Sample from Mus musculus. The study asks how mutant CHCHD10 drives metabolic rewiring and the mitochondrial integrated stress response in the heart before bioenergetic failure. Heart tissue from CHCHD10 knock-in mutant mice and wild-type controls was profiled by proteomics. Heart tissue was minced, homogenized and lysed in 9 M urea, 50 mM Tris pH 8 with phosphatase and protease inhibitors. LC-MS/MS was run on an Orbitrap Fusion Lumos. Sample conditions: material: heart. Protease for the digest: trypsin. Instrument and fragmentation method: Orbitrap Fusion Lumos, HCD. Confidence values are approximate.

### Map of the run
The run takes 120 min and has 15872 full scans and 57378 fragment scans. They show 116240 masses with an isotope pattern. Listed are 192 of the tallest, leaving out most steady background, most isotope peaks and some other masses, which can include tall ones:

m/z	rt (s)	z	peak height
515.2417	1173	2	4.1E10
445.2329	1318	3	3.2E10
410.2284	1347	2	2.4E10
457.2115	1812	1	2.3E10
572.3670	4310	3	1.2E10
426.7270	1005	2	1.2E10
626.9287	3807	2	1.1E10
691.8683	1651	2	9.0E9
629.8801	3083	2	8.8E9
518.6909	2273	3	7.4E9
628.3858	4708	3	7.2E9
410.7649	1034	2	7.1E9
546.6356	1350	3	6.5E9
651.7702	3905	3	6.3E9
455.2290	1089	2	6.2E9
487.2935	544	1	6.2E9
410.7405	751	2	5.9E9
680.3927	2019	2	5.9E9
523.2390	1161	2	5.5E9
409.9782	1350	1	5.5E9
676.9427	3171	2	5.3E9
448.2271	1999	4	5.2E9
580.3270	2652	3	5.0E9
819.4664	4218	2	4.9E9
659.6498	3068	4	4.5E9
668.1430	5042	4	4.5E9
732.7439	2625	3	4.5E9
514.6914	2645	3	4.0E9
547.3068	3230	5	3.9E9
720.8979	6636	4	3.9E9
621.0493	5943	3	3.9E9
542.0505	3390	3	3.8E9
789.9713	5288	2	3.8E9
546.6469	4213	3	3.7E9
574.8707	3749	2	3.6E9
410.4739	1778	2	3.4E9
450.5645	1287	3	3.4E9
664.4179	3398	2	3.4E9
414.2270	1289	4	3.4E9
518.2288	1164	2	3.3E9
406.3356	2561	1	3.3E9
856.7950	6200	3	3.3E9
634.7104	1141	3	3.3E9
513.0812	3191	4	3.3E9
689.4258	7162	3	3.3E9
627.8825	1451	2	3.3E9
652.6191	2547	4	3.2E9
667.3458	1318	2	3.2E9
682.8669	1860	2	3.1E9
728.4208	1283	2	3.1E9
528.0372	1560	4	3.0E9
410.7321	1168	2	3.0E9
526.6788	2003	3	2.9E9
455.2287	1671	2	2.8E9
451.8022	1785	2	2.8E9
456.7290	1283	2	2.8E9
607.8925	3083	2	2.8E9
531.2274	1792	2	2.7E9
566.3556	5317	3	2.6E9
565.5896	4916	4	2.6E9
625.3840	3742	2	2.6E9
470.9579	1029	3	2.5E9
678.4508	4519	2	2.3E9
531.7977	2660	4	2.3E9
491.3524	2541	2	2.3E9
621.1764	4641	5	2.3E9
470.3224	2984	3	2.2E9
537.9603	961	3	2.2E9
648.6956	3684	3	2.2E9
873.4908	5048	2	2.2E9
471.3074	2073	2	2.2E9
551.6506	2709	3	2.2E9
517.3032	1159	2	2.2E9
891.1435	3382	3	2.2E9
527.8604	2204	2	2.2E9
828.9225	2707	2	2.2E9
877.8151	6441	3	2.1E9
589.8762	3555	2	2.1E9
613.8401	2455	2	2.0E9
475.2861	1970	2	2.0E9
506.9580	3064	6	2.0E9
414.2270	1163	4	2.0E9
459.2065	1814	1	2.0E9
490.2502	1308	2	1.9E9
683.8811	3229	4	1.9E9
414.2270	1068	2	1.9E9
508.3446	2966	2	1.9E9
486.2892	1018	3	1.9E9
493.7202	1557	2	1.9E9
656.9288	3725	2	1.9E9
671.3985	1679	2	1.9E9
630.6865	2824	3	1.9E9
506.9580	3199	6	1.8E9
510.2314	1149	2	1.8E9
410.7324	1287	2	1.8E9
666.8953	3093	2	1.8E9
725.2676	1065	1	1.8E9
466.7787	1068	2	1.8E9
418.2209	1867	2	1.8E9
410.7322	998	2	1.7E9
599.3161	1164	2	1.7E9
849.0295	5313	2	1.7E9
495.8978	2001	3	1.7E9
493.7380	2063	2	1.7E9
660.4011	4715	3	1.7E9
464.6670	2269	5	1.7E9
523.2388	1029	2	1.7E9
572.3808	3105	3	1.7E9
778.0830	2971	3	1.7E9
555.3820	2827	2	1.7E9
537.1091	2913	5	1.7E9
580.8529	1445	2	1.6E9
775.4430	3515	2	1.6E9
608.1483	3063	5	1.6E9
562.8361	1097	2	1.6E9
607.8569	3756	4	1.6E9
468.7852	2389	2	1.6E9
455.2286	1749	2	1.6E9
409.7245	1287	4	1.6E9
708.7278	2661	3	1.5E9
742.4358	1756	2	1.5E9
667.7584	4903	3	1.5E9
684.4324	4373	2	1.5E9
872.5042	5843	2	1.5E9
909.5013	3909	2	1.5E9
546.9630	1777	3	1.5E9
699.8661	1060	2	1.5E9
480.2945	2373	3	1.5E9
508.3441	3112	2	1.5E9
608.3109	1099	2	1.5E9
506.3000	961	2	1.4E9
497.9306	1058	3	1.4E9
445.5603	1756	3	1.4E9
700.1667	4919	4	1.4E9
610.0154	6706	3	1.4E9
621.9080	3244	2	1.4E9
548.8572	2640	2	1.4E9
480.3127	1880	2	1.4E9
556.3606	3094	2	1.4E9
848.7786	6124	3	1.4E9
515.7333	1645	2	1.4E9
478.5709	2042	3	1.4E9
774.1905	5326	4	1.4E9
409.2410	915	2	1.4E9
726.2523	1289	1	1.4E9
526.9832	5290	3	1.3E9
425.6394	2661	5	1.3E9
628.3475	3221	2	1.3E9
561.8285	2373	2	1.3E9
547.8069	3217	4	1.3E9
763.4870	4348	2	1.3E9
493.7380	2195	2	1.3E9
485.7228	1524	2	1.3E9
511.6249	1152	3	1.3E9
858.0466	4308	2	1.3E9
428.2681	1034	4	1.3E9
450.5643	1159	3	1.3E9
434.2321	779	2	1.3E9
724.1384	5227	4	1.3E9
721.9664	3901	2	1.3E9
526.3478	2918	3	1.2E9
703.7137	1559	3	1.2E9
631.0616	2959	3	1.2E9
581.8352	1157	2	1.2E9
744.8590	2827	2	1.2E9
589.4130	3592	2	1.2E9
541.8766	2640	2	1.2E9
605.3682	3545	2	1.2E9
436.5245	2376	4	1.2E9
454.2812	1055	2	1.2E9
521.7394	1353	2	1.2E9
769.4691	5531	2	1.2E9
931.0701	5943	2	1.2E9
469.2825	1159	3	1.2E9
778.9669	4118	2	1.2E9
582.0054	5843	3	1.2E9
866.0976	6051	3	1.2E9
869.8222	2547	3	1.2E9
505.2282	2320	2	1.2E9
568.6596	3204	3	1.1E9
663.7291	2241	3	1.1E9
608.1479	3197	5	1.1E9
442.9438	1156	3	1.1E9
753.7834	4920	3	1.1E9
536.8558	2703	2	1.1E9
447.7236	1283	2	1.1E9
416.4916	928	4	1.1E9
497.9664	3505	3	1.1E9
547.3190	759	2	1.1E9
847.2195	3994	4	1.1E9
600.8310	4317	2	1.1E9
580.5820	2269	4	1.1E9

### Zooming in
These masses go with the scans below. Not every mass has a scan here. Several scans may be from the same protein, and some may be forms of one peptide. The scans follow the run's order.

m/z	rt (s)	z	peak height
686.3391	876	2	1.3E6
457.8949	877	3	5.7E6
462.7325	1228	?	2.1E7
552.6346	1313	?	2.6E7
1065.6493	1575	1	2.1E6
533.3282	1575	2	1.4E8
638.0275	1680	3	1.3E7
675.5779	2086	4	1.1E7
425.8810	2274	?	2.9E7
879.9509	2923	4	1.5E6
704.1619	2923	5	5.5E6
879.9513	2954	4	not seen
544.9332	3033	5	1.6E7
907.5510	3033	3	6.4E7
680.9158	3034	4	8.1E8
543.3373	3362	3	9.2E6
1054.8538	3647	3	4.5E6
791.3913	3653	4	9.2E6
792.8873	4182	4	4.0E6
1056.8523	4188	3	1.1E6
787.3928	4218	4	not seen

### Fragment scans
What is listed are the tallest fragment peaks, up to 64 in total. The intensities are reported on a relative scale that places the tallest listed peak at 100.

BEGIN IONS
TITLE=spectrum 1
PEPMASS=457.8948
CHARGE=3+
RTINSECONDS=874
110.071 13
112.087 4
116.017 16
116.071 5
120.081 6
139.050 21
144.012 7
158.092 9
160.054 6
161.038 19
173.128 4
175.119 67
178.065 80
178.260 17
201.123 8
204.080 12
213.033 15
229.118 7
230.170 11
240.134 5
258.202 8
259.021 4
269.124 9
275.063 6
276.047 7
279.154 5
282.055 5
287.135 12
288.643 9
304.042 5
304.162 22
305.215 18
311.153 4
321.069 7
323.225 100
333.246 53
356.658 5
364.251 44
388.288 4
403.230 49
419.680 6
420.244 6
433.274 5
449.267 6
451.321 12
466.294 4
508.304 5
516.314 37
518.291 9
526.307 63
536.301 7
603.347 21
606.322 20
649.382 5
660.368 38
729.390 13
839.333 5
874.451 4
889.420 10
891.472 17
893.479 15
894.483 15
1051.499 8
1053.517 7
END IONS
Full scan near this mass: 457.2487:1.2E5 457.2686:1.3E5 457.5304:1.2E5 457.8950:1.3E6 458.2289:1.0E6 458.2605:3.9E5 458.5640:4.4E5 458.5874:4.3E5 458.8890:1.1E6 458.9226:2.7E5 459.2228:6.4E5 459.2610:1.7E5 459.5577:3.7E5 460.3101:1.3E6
Sequences that fit:
- (tmtpro)-C(cam)C(cam)SGSLVER: confident, 99%
Ions assigned: immonium R-NH3 = 112.09; y1-NH3 = 158.09; y1 = 175.12; y2-NH3 = 287.14; y2 = 304.16; intact tag = 305.22; y3 = 403.23; y4 = 516.31; y5 = 603.35; y6 = 660.37; y7-H2O = 729.39; y8-H2O = 889.42

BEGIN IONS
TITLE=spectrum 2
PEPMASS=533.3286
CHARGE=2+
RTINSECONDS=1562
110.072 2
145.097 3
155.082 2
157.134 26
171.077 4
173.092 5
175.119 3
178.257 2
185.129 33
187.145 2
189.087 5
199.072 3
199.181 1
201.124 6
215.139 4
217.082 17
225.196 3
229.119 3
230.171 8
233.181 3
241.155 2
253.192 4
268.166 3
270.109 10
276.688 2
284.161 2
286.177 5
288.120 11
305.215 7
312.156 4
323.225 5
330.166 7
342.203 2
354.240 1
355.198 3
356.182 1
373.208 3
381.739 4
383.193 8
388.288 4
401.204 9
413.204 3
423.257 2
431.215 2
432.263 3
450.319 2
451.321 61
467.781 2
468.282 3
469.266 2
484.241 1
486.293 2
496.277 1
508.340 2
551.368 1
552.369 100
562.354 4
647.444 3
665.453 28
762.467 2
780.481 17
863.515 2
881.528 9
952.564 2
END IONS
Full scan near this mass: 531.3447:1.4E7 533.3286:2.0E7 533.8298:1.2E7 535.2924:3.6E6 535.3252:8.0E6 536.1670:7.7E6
Sequences that fit:
- LATDLTK(tmtpro): confident, 99%
Ions assigned: internal AT-CO = 145.10; internal AT-H2O = 155.08; a2 = 157.13; internal AT = 173.09; b2 = 185.13; internal LT-CO = 187.15; internal TD-CO = 189.09; internal TD-H2O = 199.07; internal DL-CO = 201.12; internal LT = 215.14; internal TD = 217.08; internal DL = 229.12; b3-H2O = 268.17; internal ATD-H2O = 270.11; b3 = 286.18; internal ATD = 288.12; intact tag = 305.22; internal TDL-H2O = 312.16; internal TDL = 330.17; a4 = 373.21; y4-H2O(2+) = 381.74; b4-H2O = 383.19; b4 = 401.20; internal TDLT = 431.22; y5-H2O(2+) = 432.26; y1 = 451.32; y6-H2O(2+) = 467.78; b5-H2O = 496.28; y2 = 552.37; y3-H2O = 647.44; y3 = 665.45; y4-H2O = 762.47; y4 = 780.48; y5-H2O = 863.52; y5 = 881.53; y6 = 952.56

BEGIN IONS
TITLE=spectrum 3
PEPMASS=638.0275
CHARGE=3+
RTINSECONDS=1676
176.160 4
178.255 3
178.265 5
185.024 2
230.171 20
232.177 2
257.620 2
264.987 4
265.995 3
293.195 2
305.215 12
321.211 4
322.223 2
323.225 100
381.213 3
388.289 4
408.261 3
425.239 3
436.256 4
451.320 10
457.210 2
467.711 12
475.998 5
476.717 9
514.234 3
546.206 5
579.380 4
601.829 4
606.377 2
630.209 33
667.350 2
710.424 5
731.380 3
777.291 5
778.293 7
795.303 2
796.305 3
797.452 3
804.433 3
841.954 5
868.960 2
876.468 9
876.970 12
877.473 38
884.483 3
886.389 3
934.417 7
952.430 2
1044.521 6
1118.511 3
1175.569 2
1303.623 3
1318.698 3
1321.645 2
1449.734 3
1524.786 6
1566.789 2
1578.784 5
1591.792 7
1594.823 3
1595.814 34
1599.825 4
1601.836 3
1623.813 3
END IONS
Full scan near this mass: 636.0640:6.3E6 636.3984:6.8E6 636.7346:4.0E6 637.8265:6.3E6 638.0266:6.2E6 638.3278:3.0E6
Sequences that fit:
- (tmtpro)-MK(tmtpro)C(cam)SSMQK(tmtpro): fairly confident, 90%
Ions assigned: intact tag = 305.22; a1 = 408.26; b1 = 436.26; y1 = 451.32; y2 = 579.38; b5(2+) = 601.83; b6(2+) = 667.35; y3 = 710.42; b7(2+) = 731.38; y4 = 797.45; y5 = 884.48; y6 = 1044.52

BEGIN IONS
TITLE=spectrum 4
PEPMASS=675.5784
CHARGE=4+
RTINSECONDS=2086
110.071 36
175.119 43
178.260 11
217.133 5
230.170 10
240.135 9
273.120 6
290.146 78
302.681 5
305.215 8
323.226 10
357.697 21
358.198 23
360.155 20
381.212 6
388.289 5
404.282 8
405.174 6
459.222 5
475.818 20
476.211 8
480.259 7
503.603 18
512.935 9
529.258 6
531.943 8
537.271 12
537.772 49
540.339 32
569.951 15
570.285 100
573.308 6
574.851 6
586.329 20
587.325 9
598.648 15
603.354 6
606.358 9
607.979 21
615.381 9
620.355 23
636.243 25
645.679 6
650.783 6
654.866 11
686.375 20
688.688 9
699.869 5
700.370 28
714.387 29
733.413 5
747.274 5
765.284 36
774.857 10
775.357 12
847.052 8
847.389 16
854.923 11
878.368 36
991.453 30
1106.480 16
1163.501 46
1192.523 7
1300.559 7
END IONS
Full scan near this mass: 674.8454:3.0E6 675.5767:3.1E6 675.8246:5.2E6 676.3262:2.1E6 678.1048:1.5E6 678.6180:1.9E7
Sequences that fit:
- (tmtpro)-VNK(tmtpro)EC(cam)C(cam)HGDLLEC(cam)ADDR: confident, 99%
Ions assigned: immonium H = 110.07; y1 = 175.12; y2-NH3 = 273.12; y2 = 290.15; intact tag = 305.22; b1 = 404.28; y3 = 405.17; b3(2+) = 475.82; y4 = 476.21; b7(3+) = 512.94; b8(3+) = 531.94; b4(2+) = 540.34; b9(3+) = 570.29; b10(3+) = 607.98; b5(2+) = 620.36; y5 = 636.24; b11(3+) = 645.68; y11(2+) = 650.78; b12(3+) = 688.69; b6(2+) = 700.37; y6-H2O = 747.27; y6 = 765.28; b9(2+) = 854.92; y7 = 878.37; y8 = 991.45; y9 = 1106.48; y10 = 1163.50; y11 = 1300.56

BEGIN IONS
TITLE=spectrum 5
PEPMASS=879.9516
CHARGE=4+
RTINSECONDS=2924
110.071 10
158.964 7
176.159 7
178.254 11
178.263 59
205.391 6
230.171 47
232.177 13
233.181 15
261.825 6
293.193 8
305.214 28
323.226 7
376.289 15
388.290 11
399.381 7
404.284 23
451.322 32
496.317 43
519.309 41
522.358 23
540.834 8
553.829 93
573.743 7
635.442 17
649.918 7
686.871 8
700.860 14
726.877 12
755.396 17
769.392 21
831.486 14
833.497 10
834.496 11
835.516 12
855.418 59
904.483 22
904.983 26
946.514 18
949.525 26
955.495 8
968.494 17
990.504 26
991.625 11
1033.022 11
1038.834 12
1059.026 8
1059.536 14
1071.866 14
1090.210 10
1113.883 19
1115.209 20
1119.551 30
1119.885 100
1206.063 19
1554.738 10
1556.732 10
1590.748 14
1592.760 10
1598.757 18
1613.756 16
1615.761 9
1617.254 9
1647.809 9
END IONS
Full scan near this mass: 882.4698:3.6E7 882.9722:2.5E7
Sequences that fit:
- (tmtpro)-VN(deam)K(tmtpro)EC(cam)C(cam)HGDLLEC(cam)ADDRAELAK(tmtpro): confident, 99%
Ions assigned: immonium H = 110.07; intact tag = 305.21; a1 = 376.29; b1 = 404.28; y1 = 451.32; y6(2+) = 496.32; b2 = 519.31; y2 = 522.36; b4(2+) = 540.83; y7(2+) = 553.83; y3 = 635.44; b6(2+) = 700.86; y10(2+) = 726.88; b7(2+) = 769.39; y5 = 835.52; b9(2+) = 855.42; y13(2+) = 904.48; y13(2+) 13C = 904.98; b11(2+) = 968.49; y15(2+) = 990.50; y6 = 991.63; b12(2+) = 1033.02; y16(2+) = 1059.03; y16(2+) 13C = 1059.54; b15(2+) = 1206.06

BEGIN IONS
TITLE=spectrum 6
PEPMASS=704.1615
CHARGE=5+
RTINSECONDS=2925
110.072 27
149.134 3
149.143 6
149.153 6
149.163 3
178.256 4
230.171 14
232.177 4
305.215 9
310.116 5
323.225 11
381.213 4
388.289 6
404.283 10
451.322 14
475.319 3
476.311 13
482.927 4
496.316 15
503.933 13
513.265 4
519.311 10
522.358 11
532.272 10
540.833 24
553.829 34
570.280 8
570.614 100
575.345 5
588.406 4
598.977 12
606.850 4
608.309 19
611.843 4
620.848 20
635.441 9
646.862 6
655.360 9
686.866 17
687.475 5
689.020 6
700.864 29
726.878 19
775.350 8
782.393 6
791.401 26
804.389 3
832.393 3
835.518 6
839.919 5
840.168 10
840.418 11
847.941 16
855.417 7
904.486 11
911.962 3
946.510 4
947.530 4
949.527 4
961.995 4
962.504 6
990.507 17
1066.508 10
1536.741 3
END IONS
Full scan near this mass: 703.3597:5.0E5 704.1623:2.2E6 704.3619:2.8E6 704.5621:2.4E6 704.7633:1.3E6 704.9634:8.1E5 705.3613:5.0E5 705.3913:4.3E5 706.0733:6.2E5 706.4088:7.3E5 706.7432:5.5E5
Same neutral mass as scan 5, at another charge and at about the same time. Shared peaks include scan 5's y2, y3, y5, y6(2+), y7(2+), y10(2+), y13(2+) and y15(2+).
Sequences that fit:
- (tmtpro)-VN(deam)K(tmtpro)EC(cam)C(cam)HGDLLEC(cam)ADDRAELAK(tmtpro): confident, 99%
Ions assigned: immonium H = 110.07; intact tag = 305.22; internal HGD = 310.12; b1 = 404.28; y1 = 451.32; b3(2+) = 476.31; y6(2+) = 496.32; b7(3+) = 513.27; b2 = 519.31; y2 = 522.36; b8(3+) = 532.27; b4(2+) = 540.83; y7(2+) = 553.83; b9(3+) = 570.61; b10(3+) = 608.31; b5-H2O(2+) = 611.84; b5(2+) = 620.85; y3 = 635.44; y9(2+) = 646.86; b12(3+) = 689.02; b6(2+) = 700.86; y10(2+) = 726.88; y11-H2O(2+) = 782.39; y11(2+) = 791.40; b15(3+) = 804.39; y5 = 835.52; y12(2+) = 847.94; b9(2+) = 855.42; y13(2+) = 904.49; b10(2+) = 911.96; y14(2+) = 962.00; y14(2+) 13C = 962.50; y15(2+) = 990.51

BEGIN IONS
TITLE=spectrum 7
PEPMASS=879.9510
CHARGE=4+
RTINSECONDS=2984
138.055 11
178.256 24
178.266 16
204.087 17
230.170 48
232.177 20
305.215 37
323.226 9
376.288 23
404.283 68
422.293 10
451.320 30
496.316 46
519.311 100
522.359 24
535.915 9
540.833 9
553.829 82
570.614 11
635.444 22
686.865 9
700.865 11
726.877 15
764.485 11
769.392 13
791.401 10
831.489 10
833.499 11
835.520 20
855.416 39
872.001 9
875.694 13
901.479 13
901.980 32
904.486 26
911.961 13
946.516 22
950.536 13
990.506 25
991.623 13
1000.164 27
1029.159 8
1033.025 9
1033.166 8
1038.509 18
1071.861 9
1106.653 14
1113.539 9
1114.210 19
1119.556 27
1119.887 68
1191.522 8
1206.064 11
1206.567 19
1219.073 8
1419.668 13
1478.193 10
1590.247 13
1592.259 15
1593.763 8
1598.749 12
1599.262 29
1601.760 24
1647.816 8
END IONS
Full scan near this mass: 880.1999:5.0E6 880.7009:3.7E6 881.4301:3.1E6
Same precursor as scan 5. Recurring here: that scan's y3, y5, y6, y6(2+), y7(2+), y10(2+), y13(2+) and y15(2+).
Sequences that fit:
- (tmtpro)-VN(deam)K(tmtpro)EC(cam)C(cam)HGDLLEC(cam)ADDRAELAK(tmtpro): confident, 99%
Ions assigned: intact tag = 305.22; a1 = 376.29; b1 = 404.28; y1 = 451.32; y6(2+) = 496.32; b2 = 519.31; y2 = 522.36; b4(2+) = 540.83; y7(2+) = 553.83; b9(3+) = 570.61; y3 = 635.44; b6(2+) = 700.87; y10(2+) = 726.88; y4 = 764.49; b7(2+) = 769.39; y11(2+) = 791.40; y5 = 835.52; b9(2+) = 855.42; parent-NH3(4+) = 875.69; y13(2+) = 904.49; b10(2+) = 911.96; y15(2+) = 990.51; y6 = 991.62; y20(3+) = 1000.16; b12(2+) = 1033.03; y21(3+) = 1038.51; y7 = 1106.65; b15(2+) = 1206.06; b15(2+) 13C = 1206.57; y18(2+) = 1219.07

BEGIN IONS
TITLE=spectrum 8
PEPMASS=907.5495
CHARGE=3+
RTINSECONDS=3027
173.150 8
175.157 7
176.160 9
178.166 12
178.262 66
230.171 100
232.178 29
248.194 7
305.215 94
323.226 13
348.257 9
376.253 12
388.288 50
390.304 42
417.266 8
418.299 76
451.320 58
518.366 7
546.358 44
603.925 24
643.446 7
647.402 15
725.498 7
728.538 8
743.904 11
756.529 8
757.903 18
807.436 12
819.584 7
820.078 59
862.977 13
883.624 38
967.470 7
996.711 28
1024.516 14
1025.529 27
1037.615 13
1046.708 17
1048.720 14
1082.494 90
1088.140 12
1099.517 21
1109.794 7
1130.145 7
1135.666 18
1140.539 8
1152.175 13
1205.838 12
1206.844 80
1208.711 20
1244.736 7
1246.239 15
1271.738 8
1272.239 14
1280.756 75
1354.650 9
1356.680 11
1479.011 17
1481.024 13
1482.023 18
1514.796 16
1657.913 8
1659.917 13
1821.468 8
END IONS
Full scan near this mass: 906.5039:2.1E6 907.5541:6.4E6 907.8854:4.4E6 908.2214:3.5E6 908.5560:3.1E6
Sequences that fit:
- (tmtpro)-LQTC(cam)C(cam)DK(tmtpro)PLLK(tmtpro)K(tmtpro): confident, 99%
Ions assigned: intact tag = 305.22; a1 = 390.30; b1 = 418.30; y1 = 451.32; a2 = 518.37; b2 = 546.36; y5(2+) = 603.93; internal K(tmtpro)PL = 643.45; b3 = 647.40; internal K(tmtpro)PLL = 756.53; b7(2+) = 757.90; b4 = 807.44; y6(2+) = 820.08; b9(2+) = 862.98; y2 = 883.62; b5 = 967.47; y3 = 996.71; y9(2+) = 1037.62; b6 = 1082.49; y10(2+) = 1088.14; y4 = 1109.79; b11(2+) = 1135.67; y11(2+) = 1152.18; y5 = 1206.84; b7 = 1514.80

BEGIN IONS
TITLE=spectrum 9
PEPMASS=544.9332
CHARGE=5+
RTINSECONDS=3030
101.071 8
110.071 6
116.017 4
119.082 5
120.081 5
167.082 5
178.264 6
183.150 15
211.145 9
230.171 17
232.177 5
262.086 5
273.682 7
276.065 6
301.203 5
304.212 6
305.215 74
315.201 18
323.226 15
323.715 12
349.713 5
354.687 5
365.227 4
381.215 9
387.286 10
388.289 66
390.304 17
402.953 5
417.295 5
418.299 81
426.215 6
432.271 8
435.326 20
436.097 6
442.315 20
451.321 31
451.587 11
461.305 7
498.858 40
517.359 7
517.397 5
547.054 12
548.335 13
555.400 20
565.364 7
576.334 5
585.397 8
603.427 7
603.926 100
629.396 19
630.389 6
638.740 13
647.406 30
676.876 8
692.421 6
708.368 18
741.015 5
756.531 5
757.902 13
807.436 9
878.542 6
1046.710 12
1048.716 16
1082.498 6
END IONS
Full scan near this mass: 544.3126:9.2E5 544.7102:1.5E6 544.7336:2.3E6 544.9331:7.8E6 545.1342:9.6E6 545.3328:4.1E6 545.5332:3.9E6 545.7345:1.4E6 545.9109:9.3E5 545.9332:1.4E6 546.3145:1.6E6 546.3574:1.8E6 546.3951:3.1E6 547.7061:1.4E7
Same neutral mass as scan 8, in a different charge state and at about the same time. The peaks in common include that scan's b1, b3, b4, b6, b7(2+), y1 and y5(2+).
Sequences that fit:
- (tmtpro)-LQTC(cam)C(cam)DK(tmtpro)PLLK(tmtpro)K(tmtpro): confident, 99%
Ions assigned: immonium Q = 101.07; internal PL-CO = 183.15; internal PL = 211.15; internal TC(cam) = 262.09; internal C(cam)D = 276.07; intact tag = 305.22; a1 = 390.30; y5(3+) = 402.95; b1 = 418.30; internal C(cam)C(cam)D = 436.10; y2(2+) = 442.32; y1 = 451.32; y3(2+) = 498.86; y6(3+) = 547.05; internal DK(tmtpro) = 548.34; y4(2+) = 555.40; y7(3+) = 585.40; y5(2+) = 603.93; b3-H2O = 629.40; y8(3+) = 638.74; b3 = 647.41; internal C(cam)DK(tmtpro) = 708.37; internal K(tmtpro)PLL = 756.53; b7(2+) = 757.90; b4 = 807.44; b6 = 1082.50

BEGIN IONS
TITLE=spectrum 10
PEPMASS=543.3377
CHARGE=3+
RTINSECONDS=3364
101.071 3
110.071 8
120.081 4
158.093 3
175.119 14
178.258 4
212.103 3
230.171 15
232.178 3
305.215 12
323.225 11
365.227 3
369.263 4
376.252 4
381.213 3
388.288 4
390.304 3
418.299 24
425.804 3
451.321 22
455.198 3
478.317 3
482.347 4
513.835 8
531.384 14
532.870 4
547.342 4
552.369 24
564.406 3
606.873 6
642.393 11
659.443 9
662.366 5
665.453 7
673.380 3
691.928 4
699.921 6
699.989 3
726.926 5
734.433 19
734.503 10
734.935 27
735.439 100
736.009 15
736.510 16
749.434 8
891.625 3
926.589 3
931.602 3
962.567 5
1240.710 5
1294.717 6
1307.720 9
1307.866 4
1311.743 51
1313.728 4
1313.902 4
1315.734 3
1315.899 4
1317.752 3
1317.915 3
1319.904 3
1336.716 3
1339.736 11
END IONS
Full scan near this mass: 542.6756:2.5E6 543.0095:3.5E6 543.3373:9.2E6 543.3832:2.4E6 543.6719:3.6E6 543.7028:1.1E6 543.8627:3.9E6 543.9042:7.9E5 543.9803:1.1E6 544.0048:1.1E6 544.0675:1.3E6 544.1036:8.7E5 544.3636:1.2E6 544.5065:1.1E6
Sequences that fit:
- (tmtpro)-AFK(tmtpro)AWAVAR: fairly confident, 90%
Ions assigned: immonium F = 120.08; y1-NH3 = 158.09; y1 = 175.12; intact tag = 305.22; b1 = 376.25; b3(2+) = 478.32; b4(2+) = 513.84; b5(2+) = 606.87; b6(2+) = 642.39; y6 = 673.38; b7(2+) = 691.93

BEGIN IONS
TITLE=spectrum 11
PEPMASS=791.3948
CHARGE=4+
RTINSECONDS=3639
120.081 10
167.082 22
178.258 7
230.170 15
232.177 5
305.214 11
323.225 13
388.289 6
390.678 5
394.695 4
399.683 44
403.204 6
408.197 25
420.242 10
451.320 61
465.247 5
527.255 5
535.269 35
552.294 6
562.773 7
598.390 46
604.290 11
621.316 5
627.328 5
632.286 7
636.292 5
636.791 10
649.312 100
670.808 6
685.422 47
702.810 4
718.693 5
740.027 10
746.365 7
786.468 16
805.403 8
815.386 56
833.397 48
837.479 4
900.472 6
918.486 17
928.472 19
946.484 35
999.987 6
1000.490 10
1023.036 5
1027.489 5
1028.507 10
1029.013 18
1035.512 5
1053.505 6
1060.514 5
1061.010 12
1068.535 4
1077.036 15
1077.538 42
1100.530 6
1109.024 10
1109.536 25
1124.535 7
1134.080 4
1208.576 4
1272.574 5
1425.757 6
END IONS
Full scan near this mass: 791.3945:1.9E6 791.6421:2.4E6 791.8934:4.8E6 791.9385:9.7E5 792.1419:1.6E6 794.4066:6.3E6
Sequences that fit:
- (tmtpro)-DDNPSLPPFERPEAEAM(ox)C(cam)TSFK(tmtpro): confident, 99%
Ions assigned: immonium F = 120.08; intact tag = 305.21; b1 = 420.24; y1 = 451.32; b2 = 535.27; y2 = 598.39; a3 = 621.32; internal PPFER = 627.33; b3-NH3 = 632.29; b3 = 649.31; y3 = 685.42; b4 = 746.37; y4 = 786.47; a5 = 805.40; b5-H2O = 815.39; b5 = 833.40; a6 = 918.49; b6-H2O = 928.47; b6 = 946.48; b15(2+) = 999.99; b15(2+) 13C = 1000.49; y15-CH4SO(2+) = 1028.51; y15-CH4SO(2+) 13C = 1029.01; b16(2+) = 1035.51; y15(2+) = 1060.51; y15(2+) 13C = 1061.01; b17(2+) = 1109.02; b17(2+) 13C = 1109.54

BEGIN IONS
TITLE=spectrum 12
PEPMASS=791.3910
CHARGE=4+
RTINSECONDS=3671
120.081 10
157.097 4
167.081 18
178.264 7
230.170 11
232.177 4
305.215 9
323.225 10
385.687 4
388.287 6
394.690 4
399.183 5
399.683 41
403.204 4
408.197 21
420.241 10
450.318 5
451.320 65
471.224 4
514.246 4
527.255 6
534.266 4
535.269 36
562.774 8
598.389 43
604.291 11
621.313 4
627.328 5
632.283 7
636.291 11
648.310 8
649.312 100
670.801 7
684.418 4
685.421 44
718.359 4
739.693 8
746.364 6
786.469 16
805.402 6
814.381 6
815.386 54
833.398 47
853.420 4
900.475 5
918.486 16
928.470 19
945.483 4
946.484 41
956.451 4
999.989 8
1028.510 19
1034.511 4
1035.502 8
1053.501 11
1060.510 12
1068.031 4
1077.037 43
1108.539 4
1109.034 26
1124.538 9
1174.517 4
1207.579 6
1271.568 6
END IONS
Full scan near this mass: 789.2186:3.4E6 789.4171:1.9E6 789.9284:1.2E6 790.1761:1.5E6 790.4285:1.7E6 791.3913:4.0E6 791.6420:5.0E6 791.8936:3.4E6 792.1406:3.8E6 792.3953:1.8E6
Same precursor as scan 11. The peaks in common include that scan's b15(2+), b16(2+), b17(2+), y1, y2, y3, y4 and y15(2+).
Sequences that fit:
- (tmtpro)-DDNPSLPPFERPEAEAM(ox)C(cam)TSFK(tmtpro): confident, 99%
Ions assigned: immonium F = 120.08; intact tag = 305.22; b1 = 420.24; y1 = 451.32; internal PPFE = 471.22; b2 = 535.27; y2 = 598.39; a3 = 621.31; internal PPFER = 627.33; b3-NH3 = 632.28; b3 = 649.31; y3 = 685.42; y16(3+) = 739.69; b4 = 746.36; y4 = 786.47; a5 = 805.40; b5-H2O = 815.39; b5 = 833.40; a6 = 918.49; b6-H2O = 928.47; b6 = 946.48; b15(2+) = 999.99; y15-CH4SO(2+) = 1028.51; b16(2+) = 1035.50; y15(2+) = 1060.51; b17(2+) = 1109.03

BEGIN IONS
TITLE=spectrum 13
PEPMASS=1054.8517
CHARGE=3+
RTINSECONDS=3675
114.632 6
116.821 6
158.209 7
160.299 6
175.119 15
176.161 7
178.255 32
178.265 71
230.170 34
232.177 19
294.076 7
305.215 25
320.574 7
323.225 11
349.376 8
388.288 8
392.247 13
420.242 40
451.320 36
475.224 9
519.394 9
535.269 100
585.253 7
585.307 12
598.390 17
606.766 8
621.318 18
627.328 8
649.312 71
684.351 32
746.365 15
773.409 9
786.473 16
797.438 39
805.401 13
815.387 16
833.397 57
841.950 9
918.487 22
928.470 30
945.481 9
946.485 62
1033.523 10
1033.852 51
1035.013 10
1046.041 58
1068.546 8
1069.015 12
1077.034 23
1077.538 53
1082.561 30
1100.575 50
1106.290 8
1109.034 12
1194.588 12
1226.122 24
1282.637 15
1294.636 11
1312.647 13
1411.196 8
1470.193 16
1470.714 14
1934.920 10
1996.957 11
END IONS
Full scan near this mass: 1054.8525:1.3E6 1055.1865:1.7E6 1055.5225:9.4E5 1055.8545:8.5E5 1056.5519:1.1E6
Same neutral mass as scan 12, in a different charge state and at about the same time. Shared peaks include that scan's b3, b4, b5, b6, b17(2+), y1, y2 and y4.
Sequences that fit:
- (tmtpro)-DDNPSLPPFERPEAEAM(ox)C(cam)TSFK(tmtpro): fairly confident, 85%
Ions assigned: intact tag = 305.22; a1 = 392.25; b1 = 420.24; y1 = 451.32; b2 = 535.27; y2 = 598.39; a3 = 621.32; internal PPFER = 627.33; b3 = 649.31; b4 = 746.37; y4 = 786.47; a5 = 805.40; b5-H2O = 815.39; b5 = 833.40; a6 = 918.49; b6-H2O = 928.47; b6 = 946.49; parent-CH4SO(3+) = 1033.52; y7-CH4SO = 1100.58; b17(2+) = 1109.03

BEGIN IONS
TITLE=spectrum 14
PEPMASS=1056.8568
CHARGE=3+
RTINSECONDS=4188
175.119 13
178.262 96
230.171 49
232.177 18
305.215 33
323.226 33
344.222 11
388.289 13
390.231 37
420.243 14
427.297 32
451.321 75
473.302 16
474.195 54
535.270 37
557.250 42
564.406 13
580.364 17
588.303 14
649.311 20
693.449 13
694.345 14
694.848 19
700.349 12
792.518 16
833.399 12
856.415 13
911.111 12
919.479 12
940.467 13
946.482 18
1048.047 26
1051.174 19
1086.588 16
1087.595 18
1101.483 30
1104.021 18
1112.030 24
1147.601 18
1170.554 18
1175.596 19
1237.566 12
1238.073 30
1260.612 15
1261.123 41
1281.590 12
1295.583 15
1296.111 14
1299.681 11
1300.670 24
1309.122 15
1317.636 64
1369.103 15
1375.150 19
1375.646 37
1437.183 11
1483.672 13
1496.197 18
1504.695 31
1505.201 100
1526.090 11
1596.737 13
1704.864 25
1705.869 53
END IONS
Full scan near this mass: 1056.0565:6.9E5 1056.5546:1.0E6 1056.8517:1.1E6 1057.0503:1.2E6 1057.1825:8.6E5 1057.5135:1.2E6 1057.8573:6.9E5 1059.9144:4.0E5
Sequences that fit:
- (tmtpro)-DDNPSLPPFERPEAEAMC(cam)TSFK(tmtpro) and a sodium ion in place of a proton (+21.982 Da), position not fixed by the fragments: tentative, 40%
Ions assigned: intact tag = 305.22; b1 = 420.24; y1 = 451.32; b2 = 535.27; b3 = 649.31; b5 = 833.40; b6 = 946.48; parent-NH3(3+) = 1051.17; b17(2+) = 1112.03; y19(2+) = 1260.61; y19(2+) 13C = 1261.12; y20-NH3(2+) = 1309.12; y20(2+) = 1317.64; y21(2+) = 1375.15; y21(2+) 13C = 1375.65; y11 = 1596.74

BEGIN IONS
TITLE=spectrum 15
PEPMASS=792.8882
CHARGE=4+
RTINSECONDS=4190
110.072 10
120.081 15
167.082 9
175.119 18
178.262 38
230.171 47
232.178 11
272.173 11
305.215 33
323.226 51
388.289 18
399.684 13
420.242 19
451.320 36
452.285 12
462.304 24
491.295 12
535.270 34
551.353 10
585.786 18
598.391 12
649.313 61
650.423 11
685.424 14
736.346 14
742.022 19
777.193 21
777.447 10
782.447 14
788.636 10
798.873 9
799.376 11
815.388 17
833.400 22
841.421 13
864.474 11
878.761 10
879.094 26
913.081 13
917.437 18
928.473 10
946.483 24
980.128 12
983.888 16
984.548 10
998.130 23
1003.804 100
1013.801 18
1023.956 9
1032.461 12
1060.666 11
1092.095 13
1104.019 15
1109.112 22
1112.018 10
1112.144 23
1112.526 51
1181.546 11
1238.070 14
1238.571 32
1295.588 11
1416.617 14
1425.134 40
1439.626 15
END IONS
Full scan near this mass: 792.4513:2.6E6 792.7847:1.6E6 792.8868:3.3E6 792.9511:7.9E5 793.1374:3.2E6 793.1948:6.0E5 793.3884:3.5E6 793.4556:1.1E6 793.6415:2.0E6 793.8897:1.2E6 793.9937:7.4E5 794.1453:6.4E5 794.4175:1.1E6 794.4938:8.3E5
Sequences that fit:
- (tmtpro)-DDNPSLPPFERPEAEAMC(cam)TSFK(tmtpro) plus a sodium ion in place of a proton (+21.982 Da), site not determined: tentative, 40%
Ions assigned: immonium F = 120.08; intact tag = 305.22; b1 = 420.24; y1 = 451.32; b2 = 535.27; y2 = 598.39; b3 = 649.31; y3 = 685.42; parent-NH3(4+) = 788.64; y11(2+) = 798.87; y11(2+) 13C = 799.38; b5-H2O = 815.39; b5 = 833.40; y20(3+) = 878.76; y20(3+) 13C = 879.09; b6-H2O = 928.47; b6 = 946.48; b17(2+) = 1112.02

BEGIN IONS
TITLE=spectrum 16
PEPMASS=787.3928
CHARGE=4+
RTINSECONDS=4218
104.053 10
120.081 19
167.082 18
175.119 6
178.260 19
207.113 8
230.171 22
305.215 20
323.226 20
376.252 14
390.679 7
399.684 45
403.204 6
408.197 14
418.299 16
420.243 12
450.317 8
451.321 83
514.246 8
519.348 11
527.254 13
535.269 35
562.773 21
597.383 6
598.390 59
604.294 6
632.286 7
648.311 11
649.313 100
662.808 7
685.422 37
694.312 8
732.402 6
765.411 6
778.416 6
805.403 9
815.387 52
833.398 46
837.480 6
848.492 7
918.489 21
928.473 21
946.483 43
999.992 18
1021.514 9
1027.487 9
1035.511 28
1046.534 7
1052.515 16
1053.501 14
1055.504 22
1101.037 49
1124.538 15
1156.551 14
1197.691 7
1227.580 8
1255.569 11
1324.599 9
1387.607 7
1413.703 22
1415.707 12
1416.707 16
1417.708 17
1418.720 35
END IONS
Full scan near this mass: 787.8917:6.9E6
Relative to scan 13, this peptide measures about 15.99 Da lighter. Recurring here: scan 13's b1, b2, b3, b5, b6, y1 and y2. Shifted by that mass, divided by the ion's charge: that scan's b17(2+) to 1101.04.
Sequences that fit:
- (tmtpro)-DDNPSLPPFERPEAEAMC(cam)TSFK(tmtpro): confident, 99%
Ions assigned: immonium M = 104.05; immonium F = 120.08; intact tag = 305.22; b1 = 420.24; y1 = 451.32; b2 = 535.27; y2 = 598.39; b3-NH3 = 632.29; b3 = 649.31; y3 = 685.42; a5 = 805.40; b5-H2O = 815.39; b5 = 833.40; a6 = 918.49; b6-H2O = 928.47; b6 = 946.48; b15(2+) = 999.99; b16(2+) = 1035.51; y15(2+) = 1052.52; b17(2+) = 1101.04; b10 = 1416.71; b10 13C = 1417.71

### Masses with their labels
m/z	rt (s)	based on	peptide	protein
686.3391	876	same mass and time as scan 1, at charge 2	(tmtpro)-C(cam)C(cam)SGSLVER	Alb
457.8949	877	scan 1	(tmtpro)-C(cam)C(cam)SGSLVER	Alb
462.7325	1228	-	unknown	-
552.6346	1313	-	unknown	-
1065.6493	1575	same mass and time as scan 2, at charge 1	LATDLTK(tmtpro)	Alb
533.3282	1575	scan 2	LATDLTK(tmtpro)	Alb
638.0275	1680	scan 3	(tmtpro)-MK(tmtpro)C(cam)SSMQK(tmtpro)	Alb
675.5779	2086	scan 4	(tmtpro)-VNK(tmtpro)EC(cam)C(cam)HGDLLEC(cam)ADDR	Alb
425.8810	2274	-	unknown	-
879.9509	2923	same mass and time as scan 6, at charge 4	(tmtpro)-VN(deam)K(tmtpro)EC(cam)C(cam)HGDLLEC(cam)ADDRAELAK(tmtpro)	Alb
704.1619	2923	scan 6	(tmtpro)-VN(deam)K(tmtpro)EC(cam)C(cam)HGDLLEC(cam)ADDRAELAK(tmtpro)	Alb
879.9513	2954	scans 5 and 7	(tmtpro)-VN(deam)K(tmtpro)EC(cam)C(cam)HGDLLEC(cam)ADDRAELAK(tmtpro)	Alb
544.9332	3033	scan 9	(tmtpro)-LQTC(cam)C(cam)DK(tmtpro)PLLK(tmtpro)K(tmtpro)	Alb
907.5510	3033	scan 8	(tmtpro)-LQTC(cam)C(cam)DK(tmtpro)PLLK(tmtpro)K(tmtpro)	Alb
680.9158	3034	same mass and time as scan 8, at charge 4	(tmtpro)-LQTC(cam)C(cam)DK(tmtpro)PLLK(tmtpro)K(tmtpro)	Alb
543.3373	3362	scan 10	(tmtpro)-AFK(tmtpro)AWAVAR	Alb
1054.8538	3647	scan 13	(tmtpro)-DDNPSLPPFERPEAEAM(ox)C(cam)TSFK(tmtpro)	Alb
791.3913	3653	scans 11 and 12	(tmtpro)-DDNPSLPPFERPEAEAM(ox)C(cam)TSFK(tmtpro)	Alb
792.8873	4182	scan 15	(tmtpro)-DDNPSLPPFERPEAEAMC(cam)TSFK(tmtpro) with a sodium ion in place of a proton (+21.982 Da); the site is not settled (only a guess)	Alb, if the peptide is right
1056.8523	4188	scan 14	(tmtpro)-DDNPSLPPFERPEAEAMC(cam)TSFK(tmtpro), carrying a sodium ion in place of a proton (+21.982 Da) at an undetermined site (only a guess)	Alb, if the peptide is right
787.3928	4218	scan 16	(tmtpro)-DDNPSLPPFERPEAEAMC(cam)TSFK(tmtpro)	Alb

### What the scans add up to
- Scans 1, 2, 3, 4, 5, 6, 7, 8, 9, 10, 11, 12, 13 and 16: 8 peptides of Albumin (Alb, P07724). These scans cover residues 131-152, 222-229, 234-242, 258-286, 299-310 and 500-508 of its 608 residues. Scans 14 and 15 may belong here too.